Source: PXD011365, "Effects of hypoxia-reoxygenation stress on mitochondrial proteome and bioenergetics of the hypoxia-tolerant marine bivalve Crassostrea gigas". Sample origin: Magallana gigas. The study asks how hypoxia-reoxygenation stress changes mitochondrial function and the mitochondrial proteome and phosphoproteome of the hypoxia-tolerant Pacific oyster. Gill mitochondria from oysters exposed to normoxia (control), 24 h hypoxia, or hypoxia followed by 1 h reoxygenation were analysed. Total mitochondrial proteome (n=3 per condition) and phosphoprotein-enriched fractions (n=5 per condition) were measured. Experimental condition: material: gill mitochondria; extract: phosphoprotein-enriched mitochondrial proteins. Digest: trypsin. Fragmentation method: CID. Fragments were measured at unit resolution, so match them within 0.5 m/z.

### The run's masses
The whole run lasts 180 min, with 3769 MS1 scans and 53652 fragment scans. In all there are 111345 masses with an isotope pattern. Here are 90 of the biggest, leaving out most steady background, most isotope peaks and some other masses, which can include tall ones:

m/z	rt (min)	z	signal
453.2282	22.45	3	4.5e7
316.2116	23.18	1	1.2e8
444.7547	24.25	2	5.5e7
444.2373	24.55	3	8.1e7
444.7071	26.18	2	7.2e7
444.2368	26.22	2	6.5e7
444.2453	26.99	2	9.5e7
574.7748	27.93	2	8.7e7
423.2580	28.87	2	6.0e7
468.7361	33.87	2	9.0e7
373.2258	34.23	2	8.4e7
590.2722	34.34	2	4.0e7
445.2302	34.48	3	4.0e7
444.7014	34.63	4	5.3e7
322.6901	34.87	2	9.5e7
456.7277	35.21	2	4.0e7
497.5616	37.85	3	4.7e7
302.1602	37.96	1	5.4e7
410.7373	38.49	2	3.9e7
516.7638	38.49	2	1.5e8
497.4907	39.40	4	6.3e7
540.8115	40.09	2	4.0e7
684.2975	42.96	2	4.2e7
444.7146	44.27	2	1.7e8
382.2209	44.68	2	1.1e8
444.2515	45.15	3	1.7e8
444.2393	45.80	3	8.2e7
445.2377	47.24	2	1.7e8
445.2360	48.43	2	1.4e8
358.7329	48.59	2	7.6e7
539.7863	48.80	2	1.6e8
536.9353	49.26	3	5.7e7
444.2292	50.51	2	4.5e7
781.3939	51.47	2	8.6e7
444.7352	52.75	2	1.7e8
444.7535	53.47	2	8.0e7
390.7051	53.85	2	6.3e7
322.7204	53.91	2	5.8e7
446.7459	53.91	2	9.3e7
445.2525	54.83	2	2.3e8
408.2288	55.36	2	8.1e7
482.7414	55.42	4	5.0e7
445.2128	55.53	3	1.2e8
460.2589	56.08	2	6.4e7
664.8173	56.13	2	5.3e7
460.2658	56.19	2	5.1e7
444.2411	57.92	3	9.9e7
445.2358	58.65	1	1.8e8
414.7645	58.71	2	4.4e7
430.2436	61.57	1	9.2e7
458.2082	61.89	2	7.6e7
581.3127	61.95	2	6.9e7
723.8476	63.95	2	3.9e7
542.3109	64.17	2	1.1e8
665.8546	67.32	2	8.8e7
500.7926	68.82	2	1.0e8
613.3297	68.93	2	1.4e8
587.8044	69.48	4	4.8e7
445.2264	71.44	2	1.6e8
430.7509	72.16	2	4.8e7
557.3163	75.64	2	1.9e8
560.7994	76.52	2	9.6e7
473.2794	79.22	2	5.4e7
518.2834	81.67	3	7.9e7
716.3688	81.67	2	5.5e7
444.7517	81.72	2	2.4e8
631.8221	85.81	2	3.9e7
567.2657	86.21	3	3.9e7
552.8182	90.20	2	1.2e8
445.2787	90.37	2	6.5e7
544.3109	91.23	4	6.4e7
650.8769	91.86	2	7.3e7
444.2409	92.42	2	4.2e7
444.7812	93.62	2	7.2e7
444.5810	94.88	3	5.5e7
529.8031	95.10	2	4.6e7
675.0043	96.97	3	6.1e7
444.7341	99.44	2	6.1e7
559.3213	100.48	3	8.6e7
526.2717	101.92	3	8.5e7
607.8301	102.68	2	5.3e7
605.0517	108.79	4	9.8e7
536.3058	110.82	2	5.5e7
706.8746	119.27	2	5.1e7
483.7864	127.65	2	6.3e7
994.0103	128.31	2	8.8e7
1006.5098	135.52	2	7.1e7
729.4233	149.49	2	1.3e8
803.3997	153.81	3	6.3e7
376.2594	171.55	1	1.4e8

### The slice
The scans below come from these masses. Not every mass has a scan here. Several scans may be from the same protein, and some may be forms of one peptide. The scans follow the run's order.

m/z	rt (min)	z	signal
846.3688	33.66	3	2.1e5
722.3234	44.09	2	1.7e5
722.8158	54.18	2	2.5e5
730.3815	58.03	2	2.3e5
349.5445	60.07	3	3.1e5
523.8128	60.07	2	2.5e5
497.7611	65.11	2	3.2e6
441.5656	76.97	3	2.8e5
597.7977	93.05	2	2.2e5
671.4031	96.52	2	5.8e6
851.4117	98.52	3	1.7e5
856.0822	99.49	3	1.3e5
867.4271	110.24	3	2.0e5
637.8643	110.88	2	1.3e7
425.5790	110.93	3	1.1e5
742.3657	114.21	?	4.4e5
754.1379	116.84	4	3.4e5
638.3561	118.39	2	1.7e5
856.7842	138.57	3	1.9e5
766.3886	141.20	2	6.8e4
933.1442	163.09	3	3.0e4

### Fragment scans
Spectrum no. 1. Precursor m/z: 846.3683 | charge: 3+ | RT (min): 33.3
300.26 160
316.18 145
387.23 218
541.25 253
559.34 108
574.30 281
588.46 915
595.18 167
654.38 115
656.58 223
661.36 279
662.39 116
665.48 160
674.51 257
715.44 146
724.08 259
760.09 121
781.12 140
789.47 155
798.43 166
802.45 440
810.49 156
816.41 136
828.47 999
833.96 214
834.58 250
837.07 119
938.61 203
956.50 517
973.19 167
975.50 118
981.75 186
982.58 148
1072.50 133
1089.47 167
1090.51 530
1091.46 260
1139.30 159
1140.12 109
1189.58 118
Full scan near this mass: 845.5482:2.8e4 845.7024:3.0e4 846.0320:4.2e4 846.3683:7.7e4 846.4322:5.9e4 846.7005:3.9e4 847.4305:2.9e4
Proposed peptides: no reliable match

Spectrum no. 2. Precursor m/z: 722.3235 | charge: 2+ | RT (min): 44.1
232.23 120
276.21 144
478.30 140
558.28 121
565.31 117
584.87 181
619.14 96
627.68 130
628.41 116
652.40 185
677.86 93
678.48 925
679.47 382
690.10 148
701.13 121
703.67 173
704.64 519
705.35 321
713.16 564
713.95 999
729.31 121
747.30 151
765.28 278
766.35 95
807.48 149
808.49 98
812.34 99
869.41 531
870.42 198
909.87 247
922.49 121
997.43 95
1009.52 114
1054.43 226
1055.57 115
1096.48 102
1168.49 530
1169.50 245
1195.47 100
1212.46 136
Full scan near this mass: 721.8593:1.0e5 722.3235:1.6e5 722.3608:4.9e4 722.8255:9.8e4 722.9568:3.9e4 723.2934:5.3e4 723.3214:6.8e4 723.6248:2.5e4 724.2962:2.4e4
Proposed peptides:
- FQNGQGC[+57.0215]SSFVGR	0.99
From: Metalloendopeptidase (A0A8W8K9S0, Magallana gigas)
Fragment annotation:
y2: 232.23
b2: 276.21
y4: 478.30
b5-NH3: 558.28
y5: 565.31
y11(2+): 584.87
y6: 652.40
precursor-H2O(2+): 713.16
y7: 812.34
y8: 869.41
y8 13C: 870.42
y9: 997.43
y10: 1054.43
y10 13C: 1055.57
b10-NH3: 1096.48
y11: 1168.49
y11 13C: 1169.50
b11-NH3: 1195.47
b11: 1212.46

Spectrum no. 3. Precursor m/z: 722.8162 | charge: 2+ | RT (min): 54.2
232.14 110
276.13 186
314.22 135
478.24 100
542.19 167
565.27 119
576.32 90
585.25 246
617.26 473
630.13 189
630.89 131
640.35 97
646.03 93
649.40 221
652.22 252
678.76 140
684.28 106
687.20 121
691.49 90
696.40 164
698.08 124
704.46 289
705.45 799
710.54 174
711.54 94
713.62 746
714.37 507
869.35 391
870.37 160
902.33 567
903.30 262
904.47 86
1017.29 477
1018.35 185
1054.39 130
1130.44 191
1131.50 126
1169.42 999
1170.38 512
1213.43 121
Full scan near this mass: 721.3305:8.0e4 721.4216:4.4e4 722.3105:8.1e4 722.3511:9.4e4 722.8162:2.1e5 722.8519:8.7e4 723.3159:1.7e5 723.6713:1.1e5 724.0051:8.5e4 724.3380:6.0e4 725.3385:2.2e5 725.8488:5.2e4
Against scan 2, the neutral mass is about 0.99 Da heavier. The peaks in common include that scan's b2, y2, y4, y5, y6, y8, y10 and y11(2+).
Proposed peptides:
- FQN[+0.9840]GQGC[+57.0215]SSFVGR	0.98
From: Metalloendopeptidase (A0A8W8K9S0, Magallana gigas)
Fragment annotation:
y2: 232.14
b2: 276.13
y3-NH3: 314.22
y4: 478.24
y5: 565.27
b5: 576.32
y11(2+): 585.25
y12-H2O(2+): 640.35
y12(2+): 649.40
y6: 652.22
precursor-H2O(2+): 713.62
y8: 869.35
y8 13C: 870.37
y10: 1054.39
y11: 1169.42
y11 13C: 1170.38
b11: 1213.43

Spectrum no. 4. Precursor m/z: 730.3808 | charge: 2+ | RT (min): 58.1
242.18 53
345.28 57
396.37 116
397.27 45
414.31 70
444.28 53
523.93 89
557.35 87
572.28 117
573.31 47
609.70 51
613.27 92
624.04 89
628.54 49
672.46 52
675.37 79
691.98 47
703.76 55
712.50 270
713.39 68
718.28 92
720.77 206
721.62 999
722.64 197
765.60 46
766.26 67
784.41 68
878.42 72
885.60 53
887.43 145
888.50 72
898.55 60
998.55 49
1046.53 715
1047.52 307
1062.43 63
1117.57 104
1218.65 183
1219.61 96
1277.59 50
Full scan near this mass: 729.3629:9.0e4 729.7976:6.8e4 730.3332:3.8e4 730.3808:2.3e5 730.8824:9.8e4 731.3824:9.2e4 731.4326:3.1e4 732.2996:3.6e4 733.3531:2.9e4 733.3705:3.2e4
Proposed peptides:
- FGKNDGVEPLEVR	0.90
From: FERM domain-containing protein 8 (CGI_10013978, K1QL55, Magallana gigas)
Fragment annotation:
y5: 613.27
y11(2+): 628.54
b7: 718.28
precursor-H2O(2+): 721.62
y8: 898.55

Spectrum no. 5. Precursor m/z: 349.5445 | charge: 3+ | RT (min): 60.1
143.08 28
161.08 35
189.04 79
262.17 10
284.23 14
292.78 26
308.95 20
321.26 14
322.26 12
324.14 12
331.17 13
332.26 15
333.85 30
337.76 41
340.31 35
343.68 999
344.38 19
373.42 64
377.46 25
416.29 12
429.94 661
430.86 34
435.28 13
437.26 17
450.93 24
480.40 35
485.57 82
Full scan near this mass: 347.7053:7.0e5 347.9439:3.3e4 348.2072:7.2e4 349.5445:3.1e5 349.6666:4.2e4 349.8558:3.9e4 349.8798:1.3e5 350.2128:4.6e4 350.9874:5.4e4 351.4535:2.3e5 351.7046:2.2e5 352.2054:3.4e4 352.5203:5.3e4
Proposed peptides:
- STIESILKR	0.99
From: FERM domain-containing protein 8 (CGI_10013978, K1QL55, Magallana gigas)
Fragment annotation:
a2: 161.08
b2: 189.04
y5(2+): 308.95
precursor-H2O(3+): 343.68
y7(2+): 429.94
y8(2+): 480.40

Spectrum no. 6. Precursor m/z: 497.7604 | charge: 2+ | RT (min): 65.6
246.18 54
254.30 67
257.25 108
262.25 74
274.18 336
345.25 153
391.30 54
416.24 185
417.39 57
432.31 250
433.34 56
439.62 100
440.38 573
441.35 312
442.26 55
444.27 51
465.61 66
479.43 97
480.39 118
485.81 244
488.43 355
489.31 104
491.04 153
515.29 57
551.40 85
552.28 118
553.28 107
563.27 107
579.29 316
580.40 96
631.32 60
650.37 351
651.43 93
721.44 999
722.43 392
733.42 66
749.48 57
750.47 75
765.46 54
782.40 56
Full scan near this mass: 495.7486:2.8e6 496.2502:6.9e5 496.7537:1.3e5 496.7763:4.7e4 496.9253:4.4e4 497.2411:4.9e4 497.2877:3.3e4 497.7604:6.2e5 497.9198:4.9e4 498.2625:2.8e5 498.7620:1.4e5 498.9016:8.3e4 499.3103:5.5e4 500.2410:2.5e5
Proposed peptides:
- LC[+57.0215]AAFGISR	0.99
From: acetyl-CoA C-acyltransferase (A0A8W8KQB7, Magallana gigas)
Fragment annotation:
a2: 246.18
y2: 262.25
b2: 274.18
b3: 345.25
b4: 416.24
b4 13C: 417.39
y4: 432.31
y4 13C: 433.34
precursor-H2O(2+): 488.43
b5: 563.27
y5: 579.29
y5 13C: 580.40
y6: 650.37
y6 13C: 651.43
y7: 721.44
y7 13C: 722.43
b7: 733.42

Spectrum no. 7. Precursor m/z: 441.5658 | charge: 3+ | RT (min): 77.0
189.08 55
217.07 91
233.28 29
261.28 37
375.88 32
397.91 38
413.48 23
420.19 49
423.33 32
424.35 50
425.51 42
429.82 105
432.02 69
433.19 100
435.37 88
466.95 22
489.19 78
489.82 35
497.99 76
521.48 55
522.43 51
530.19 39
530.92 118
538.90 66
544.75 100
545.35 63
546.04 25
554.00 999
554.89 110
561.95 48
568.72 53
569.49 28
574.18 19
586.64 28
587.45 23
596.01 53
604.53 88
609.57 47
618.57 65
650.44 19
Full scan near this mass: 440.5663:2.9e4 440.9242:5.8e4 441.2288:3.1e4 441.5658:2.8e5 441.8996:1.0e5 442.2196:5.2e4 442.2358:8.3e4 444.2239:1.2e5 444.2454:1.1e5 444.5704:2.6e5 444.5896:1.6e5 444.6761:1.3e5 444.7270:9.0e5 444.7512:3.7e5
Proposed peptides:
- SEEDIVEFVKK	0.99
From: Thioredoxin domain-containing protein (A0A8W8KCH7, Magallana gigas)
Fragment annotation:
a2: 189.08
b2: 217.07
y7(2+): 432.02
a4: 433.19
y4: 521.48
y9-H2O(2+): 544.75
y9(2+): 554.00
b5: 574.18
y10(2+): 618.57
y5: 650.44

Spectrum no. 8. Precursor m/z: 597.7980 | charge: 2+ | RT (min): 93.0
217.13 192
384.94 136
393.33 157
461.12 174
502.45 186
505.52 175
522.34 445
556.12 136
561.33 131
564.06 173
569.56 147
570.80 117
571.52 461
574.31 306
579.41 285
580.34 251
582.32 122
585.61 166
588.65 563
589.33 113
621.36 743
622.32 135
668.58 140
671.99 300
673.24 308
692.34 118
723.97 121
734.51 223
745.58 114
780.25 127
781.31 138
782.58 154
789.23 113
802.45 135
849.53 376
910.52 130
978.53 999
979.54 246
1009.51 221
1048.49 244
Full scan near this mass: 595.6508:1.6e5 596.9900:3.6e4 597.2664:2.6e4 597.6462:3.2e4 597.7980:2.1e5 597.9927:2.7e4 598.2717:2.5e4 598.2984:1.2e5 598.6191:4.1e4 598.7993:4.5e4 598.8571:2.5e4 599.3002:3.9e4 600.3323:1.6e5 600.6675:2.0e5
Against scan 7, the neutral mass is about 128.09 Da lighter. The peaks in common include that scan's b2 and b5. Shifted by that mass: that scan's y4 to 393.33 (y3 here), y5 to 522.34 (y4 here).
Proposed peptides:
- SEEDIVEFVK	0.99
From: Thioredoxin domain-containing protein (A0A8W8KCH7, Magallana gigas)
Fragment annotation:
b2: 217.13
y3: 393.33
b4: 461.12
y4: 522.34
b5: 574.31
precursor-H2O(2+): 588.65
y5: 621.36
y5 13C: 622.32
b6: 673.24
y6: 734.51
b7: 802.45
y7: 849.53
y8: 978.53
y8 13C: 979.54
b9: 1048.49

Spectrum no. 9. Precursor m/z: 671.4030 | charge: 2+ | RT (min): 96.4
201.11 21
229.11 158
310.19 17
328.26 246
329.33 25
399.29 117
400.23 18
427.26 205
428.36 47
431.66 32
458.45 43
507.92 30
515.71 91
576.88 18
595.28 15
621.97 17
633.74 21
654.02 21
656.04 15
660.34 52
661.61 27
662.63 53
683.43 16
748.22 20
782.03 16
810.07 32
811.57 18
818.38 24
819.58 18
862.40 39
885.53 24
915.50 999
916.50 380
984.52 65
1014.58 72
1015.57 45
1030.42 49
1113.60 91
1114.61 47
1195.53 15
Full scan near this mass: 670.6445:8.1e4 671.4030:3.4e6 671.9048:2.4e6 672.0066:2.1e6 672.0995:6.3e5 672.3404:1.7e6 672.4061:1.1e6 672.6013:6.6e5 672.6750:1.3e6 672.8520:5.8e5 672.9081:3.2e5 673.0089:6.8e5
Proposed peptides:
- VEVVPSASSLLIK	0.99
From: Large ribosomal subunit protein uL11 (A0A8W8N1Z8, Magallana gigas)
Fragment annotation:
a2: 201.11
b2: 229.11
b3: 328.26
a4: 399.29
b4: 427.26
b4 13C: 428.36
y9(2+): 458.45
y10(2+): 507.92
y6: 660.34
y8: 818.38
y9: 915.50
y9 13C: 916.50
y10: 1014.58
y10 13C: 1015.57
y11: 1113.60
y11 13C: 1114.61

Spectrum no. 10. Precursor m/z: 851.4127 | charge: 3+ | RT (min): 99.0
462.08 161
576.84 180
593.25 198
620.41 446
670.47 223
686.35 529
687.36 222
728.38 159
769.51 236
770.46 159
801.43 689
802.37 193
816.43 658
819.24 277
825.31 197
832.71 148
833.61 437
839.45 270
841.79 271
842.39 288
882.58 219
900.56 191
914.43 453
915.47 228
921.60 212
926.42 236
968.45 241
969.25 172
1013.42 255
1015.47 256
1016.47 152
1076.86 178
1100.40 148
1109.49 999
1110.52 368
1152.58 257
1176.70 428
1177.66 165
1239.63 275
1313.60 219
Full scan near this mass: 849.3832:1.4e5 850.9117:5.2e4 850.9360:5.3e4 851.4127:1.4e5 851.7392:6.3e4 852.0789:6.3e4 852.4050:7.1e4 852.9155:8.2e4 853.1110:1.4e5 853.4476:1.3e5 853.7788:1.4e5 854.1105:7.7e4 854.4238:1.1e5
Proposed peptides:
- NVQGMGPC[+57.0215]EQLVSPEPEISVEPR	0.60
From: FERM domain-containing protein 8 (CGI_10013978, K1QL55, Magallana gigas), if the peptide is right
Fragment annotation:
y10(2+): 576.84
y11(2+): 620.41
y8: 926.42
b20(2+): 1076.86
y10: 1152.58
y11: 1239.63
b12: 1313.60

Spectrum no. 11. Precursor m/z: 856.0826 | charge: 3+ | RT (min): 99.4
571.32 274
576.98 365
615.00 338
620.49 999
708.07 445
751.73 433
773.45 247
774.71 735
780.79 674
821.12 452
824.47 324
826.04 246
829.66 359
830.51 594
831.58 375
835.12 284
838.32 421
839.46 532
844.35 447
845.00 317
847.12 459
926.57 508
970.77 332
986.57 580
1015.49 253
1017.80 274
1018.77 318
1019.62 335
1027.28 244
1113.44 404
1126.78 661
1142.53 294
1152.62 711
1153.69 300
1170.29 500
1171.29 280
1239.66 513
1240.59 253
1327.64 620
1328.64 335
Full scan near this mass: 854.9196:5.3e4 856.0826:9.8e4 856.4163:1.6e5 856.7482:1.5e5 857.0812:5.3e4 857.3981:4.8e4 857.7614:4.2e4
Proposed peptides:
- NVQGMGPC[+57.0215]E[+14.0157]QLVSPEPEISVEPR	0.35
From: FERM domain-containing protein 8 (CGI_10013978, K1QL55, Magallana gigas), if the peptide is right
Fragment annotation:
y10(2+): 576.98
b11(2+): 615.00
y11(2+): 620.49
b13(2+): 708.07
b15(2+): 821.12
b8: 844.35
y8: 926.57
y20(2+): 1113.44
y10: 1152.62
y10 13C: 1153.69
y11: 1239.66
y11 13C: 1240.59
b12: 1327.64
b12 13C: 1328.64

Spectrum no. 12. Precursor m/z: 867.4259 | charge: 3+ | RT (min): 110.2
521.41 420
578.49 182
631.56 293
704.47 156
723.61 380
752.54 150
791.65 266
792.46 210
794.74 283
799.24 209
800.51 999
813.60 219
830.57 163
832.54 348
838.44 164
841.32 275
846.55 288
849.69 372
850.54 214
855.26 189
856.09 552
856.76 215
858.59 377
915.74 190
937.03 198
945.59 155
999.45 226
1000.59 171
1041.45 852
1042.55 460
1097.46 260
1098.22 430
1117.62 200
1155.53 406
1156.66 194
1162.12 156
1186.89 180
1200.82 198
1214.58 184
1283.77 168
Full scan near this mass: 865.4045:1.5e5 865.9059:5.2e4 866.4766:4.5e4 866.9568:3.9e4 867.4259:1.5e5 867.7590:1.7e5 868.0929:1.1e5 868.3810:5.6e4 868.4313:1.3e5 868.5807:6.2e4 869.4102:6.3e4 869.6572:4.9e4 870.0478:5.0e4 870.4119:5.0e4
Proposed peptides: no reliable match

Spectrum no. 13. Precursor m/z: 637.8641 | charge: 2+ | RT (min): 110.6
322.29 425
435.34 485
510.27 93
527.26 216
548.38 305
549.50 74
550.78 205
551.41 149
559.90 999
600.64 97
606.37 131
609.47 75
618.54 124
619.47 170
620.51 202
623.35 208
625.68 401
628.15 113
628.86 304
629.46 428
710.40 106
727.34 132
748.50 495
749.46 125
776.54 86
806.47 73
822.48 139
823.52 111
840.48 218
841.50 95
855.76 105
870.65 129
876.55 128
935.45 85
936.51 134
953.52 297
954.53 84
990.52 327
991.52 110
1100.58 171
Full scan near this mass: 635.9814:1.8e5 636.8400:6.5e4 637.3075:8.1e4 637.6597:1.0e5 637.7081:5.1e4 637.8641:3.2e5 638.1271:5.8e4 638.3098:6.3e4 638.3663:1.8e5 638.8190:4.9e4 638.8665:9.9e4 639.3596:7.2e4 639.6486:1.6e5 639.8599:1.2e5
Proposed peptides:
- GVQNQLSLLFR	0.99
From: acetyl-CoA C-acyltransferase (A0A8W8KQB7, Magallana gigas)
Fragment annotation:
y2: 322.29
y3: 435.34
b5-NH3: 510.27
b5: 527.26
y4: 548.38
y4 13C: 549.50
y9(2+): 559.90
y10(2+): 609.47
b6-NH3: 623.35
precursor-H2O(2+): 628.86
b7-NH3: 710.40
b7: 727.34
y6: 748.50
y6 13C: 749.46
b8-H2O: 822.48
b8: 840.48
b8 13C: 841.50
y7: 876.55
b9-H2O: 935.45
b9-NH3: 936.51
b9: 953.52
b9 13C: 954.53
y8: 990.52
y8 13C: 991.52
b10: 1100.58

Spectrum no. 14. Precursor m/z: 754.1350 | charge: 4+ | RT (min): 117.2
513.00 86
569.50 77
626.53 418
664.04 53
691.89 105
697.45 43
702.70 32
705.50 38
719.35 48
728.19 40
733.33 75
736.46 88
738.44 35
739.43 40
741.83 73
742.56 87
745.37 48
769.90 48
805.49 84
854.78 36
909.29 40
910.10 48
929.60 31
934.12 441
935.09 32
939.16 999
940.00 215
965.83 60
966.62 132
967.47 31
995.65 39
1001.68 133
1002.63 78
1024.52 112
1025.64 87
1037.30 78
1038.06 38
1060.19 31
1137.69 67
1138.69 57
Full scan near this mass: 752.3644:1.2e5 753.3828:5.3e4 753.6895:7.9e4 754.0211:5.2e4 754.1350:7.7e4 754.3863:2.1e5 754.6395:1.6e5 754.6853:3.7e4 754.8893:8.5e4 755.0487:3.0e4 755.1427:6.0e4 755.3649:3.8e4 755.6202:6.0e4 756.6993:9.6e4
Proposed peptides:
- TLASKPALLEIPAVAEFSTGEVM[+15.9949]GHSADR	0.90
From: acetyl-CoA C-acyltransferase (A0A8W8KQB7, Magallana gigas)
Fragment annotation:
b10(2+): 513.00
y18(3+): 626.53
b15(2+): 738.44
y14(2+): 769.90
y15(2+): 805.49
y27(3+): 934.12
y18(2+): 939.16
y19(2+): 995.65
b10: 1024.52
b10 13C: 1025.64
y20(2+): 1060.19
b11: 1137.69
b11 13C: 1138.69

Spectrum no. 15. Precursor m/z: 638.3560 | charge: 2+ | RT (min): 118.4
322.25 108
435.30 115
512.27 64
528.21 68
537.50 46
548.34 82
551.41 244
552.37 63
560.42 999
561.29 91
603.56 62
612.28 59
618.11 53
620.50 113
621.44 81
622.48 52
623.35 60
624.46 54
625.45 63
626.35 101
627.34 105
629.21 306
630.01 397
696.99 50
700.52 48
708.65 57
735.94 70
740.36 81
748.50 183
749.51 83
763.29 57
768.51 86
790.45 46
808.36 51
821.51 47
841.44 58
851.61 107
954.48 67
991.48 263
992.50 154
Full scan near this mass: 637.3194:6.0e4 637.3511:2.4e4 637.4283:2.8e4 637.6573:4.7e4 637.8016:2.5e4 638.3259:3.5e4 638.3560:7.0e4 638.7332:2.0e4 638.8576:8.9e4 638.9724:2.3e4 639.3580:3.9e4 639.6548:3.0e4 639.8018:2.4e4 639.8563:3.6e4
Relative to scan 13, this peptide measures about 0.98 Da heavier. Recurring here: scan 13's y2, y3, y4 and y6.
Proposed peptides:
- GVQN[+0.9840]QLSLLFR	0.70
- GVQNQ[+0.9840]LSLLFR	0.25
Positional isomers that this scan does not fully resolve.
From: acetyl-CoA C-acyltransferase (A0A8W8KQB7, Magallana gigas)
Fragment annotation for the leading candidate:
y2: 322.25
y3: 435.30
b5: 528.21
y4: 548.34
y9-H2O(2+): 551.41
y9(2+): 560.42
b6-H2O: 623.35
precursor-H2O(2+): 629.21
y6: 748.50
y6 13C: 749.51
b8: 841.44
b9: 954.48
y8: 991.48
y8 13C: 992.50

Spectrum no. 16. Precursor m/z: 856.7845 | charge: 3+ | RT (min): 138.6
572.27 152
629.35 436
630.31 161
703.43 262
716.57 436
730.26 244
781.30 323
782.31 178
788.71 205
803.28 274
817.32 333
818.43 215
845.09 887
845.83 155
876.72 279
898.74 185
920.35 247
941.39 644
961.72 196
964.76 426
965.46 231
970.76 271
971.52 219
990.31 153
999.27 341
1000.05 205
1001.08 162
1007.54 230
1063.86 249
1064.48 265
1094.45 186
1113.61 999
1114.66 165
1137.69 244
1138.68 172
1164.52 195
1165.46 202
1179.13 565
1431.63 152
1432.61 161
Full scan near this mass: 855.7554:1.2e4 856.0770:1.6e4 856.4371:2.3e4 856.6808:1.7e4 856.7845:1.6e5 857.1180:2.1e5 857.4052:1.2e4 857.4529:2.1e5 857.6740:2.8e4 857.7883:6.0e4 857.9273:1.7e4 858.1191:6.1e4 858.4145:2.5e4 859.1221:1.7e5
Proposed peptides:
- TLASKPALLEIPAVAEFSTGEVMGH	0.90
From: acetyl-CoA C-acyltransferase (A0A8W8KQB7, Magallana gigas)
Fragment annotation:
y5: 572.27
y6: 629.35
y6 13C: 630.31
y14(2+): 716.57
y7: 730.26
b16(2+): 803.28
y8: 817.32
y8 13C: 818.43
b17(2+): 876.72
b18(2+): 920.35
b19-H2O(2+): 961.72
y9: 964.76
b19(2+): 970.76
b20-H2O(2+): 990.31
b20(2+): 999.27
b10-NH3: 1007.54
b21(2+): 1063.86
b11: 1137.69
b11 13C: 1138.68
y11: 1164.52
b23(2+): 1179.13
y14: 1431.63
y14 13C: 1432.61

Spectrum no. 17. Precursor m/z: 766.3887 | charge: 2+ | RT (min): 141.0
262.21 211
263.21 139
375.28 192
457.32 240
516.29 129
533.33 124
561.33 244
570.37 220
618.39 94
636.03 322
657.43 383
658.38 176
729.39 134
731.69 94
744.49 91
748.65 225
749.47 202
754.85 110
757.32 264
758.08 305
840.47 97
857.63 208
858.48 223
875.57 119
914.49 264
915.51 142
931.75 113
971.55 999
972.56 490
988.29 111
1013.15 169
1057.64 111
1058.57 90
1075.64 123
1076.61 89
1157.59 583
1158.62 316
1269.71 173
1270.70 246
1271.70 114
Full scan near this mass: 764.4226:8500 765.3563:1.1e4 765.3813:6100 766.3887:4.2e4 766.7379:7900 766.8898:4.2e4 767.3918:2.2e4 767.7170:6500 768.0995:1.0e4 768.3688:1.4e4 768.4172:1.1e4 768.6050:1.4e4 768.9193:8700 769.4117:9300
Proposed peptides:
- FNLWGGSLSIGHPF	0.99
From: acetyl-CoA C-acyltransferase (A0A8W8KQB7, Magallana gigas)
Fragment annotation:
b2: 262.21
y2: 263.21
b3: 375.28
y4: 457.32
a4: 533.33
b4: 561.33
y5: 570.37
b5: 618.39
y12(2+): 636.03
y6: 657.43
b7-H2O: 744.49
precursor-H2O(2+): 757.32
y8 or b8-H2O: 857.63
b8-NH3: 858.48
b8: 875.57
y9: 914.49
y9 13C: 915.51
y10: 971.55
y10 13C: 972.56
b10-H2O: 1057.64
b10: 1075.64
b10 13C: 1076.61
y11: 1157.59
y11 13C: 1158.62
b12: 1269.71
y12: 1270.70
y12 13C: 1271.70

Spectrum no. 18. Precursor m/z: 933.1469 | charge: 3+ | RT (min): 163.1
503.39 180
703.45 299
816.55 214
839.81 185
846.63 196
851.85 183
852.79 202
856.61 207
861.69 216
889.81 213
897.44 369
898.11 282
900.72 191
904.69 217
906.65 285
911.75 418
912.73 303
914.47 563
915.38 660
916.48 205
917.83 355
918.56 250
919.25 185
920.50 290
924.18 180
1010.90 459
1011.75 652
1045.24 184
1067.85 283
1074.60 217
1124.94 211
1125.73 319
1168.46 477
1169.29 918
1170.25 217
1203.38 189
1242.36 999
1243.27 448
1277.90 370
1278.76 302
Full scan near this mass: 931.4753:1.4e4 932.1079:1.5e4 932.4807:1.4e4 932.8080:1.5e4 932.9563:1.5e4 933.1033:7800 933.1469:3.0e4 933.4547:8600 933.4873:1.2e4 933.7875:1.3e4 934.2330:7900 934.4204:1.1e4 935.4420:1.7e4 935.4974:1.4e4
Proposed peptides:
- AGLAM[+15.9949]SDISVFEFHEAFAGQILANLK with an M+2 precursor	0.90
From: acetyl-CoA C-acyltransferase (A0A8W8KQB7, Magallana gigas)
Fragment annotation:
y8: 856.61
b16(2+): 861.69
y24(3+): 889.81
y16(2+): 917.83
y18(2+): 1010.90
y19(2+): 1067.85
y10: 1074.60
y20(2+): 1124.94
y21(2+): 1168.46
y22(2+): 1242.36
y23(2+): 1277.90

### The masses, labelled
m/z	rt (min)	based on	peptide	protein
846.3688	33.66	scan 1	not assigned	-
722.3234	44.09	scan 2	FQNGQGC[+57.0215]SSFVGR	Metalloendopeptidase (A0A8W8K9S0)
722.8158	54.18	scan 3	FQN[+0.9840]GQGC[+57.0215]SSFVGR	Metalloendopeptidase (A0A8W8K9S0)
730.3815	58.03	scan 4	FGKNDGVEPLEVR	FERM domain-containing protein 8 (K1QL55)
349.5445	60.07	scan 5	STIESILKR	FERM domain-containing protein 8 (K1QL55)
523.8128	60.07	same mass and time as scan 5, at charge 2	STIESILKR	FERM domain-containing protein 8 (K1QL55)
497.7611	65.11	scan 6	LC[+57.0215]AAFGISR	acetyl-CoA C-acyltransferase (A0A8W8KQB7)
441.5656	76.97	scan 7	SEEDIVEFVKK	Thioredoxin domain-containing protein (A0A8W8KCH7)
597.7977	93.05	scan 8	SEEDIVEFVK	Thioredoxin domain-containing protein (A0A8W8KCH7)
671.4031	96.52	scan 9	VEVVPSASSLLIK	Large ribosomal subunit protein uL11 (A0A8W8N1Z8)
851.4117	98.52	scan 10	NVQGMGPC[+57.0215]EQLVSPEPEISVEPR (uncertain)	FERM domain-containing protein 8 (K1QL55), if the peptide is right
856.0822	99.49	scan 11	NVQGMGPC[+57.0215]E[+14.0157]QLVSPEPEISVEPR (only a guess)	FERM domain-containing protein 8 (K1QL55), if the peptide is right
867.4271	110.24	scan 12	not assigned	-
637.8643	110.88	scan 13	GVQNQLSLLFR	acetyl-CoA C-acyltransferase (A0A8W8KQB7)
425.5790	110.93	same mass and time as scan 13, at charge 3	GVQNQLSLLFR	acetyl-CoA C-acyltransferase (A0A8W8KQB7)
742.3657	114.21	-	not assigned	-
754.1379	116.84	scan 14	TLASKPALLEIPAVAEFSTGEVM[+15.9949]GHSADR	acetyl-CoA C-acyltransferase (A0A8W8KQB7)
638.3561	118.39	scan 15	GVQN[+0.9840]QLSLLFR (site uncertain)	acetyl-CoA C-acyltransferase (A0A8W8KQB7)
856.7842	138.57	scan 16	TLASKPALLEIPAVAEFSTGEVMGH	acetyl-CoA C-acyltransferase (A0A8W8KQB7)
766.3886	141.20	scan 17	FNLWGGSLSIGHPF	acetyl-CoA C-acyltransferase (A0A8W8KQB7)
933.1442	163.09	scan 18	AGLAM[+15.9949]SDISVFEFHEAFAGQILANLK with an M+2 precursor	acetyl-CoA C-acyltransferase (A0A8W8KQB7)

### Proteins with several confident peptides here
- Scans 4 and 5: 2 peptides of FERM domain-containing protein 8 (CGI_10013978, K1QL55, Magallana gigas). These scans cover residues 216-228 and 773-781 of its 803 residues. Scans 10 and 11 may belong here too.
- Scans 6, 13, 14, 15, 16, 17 and 18: 6 peptides of acetyl-CoA C-acyltransferase (A0A8W8KQB7, Magallana gigas). These scans cover residues 182-230, 359-384 and 410-423 of its 468 residues.
- Scans 7 and 8: 2 peptides of Thioredoxin domain-containing protein (A0A8W8KCH7, Magallana gigas). These scans cover residues 112-122 of its 443 residues.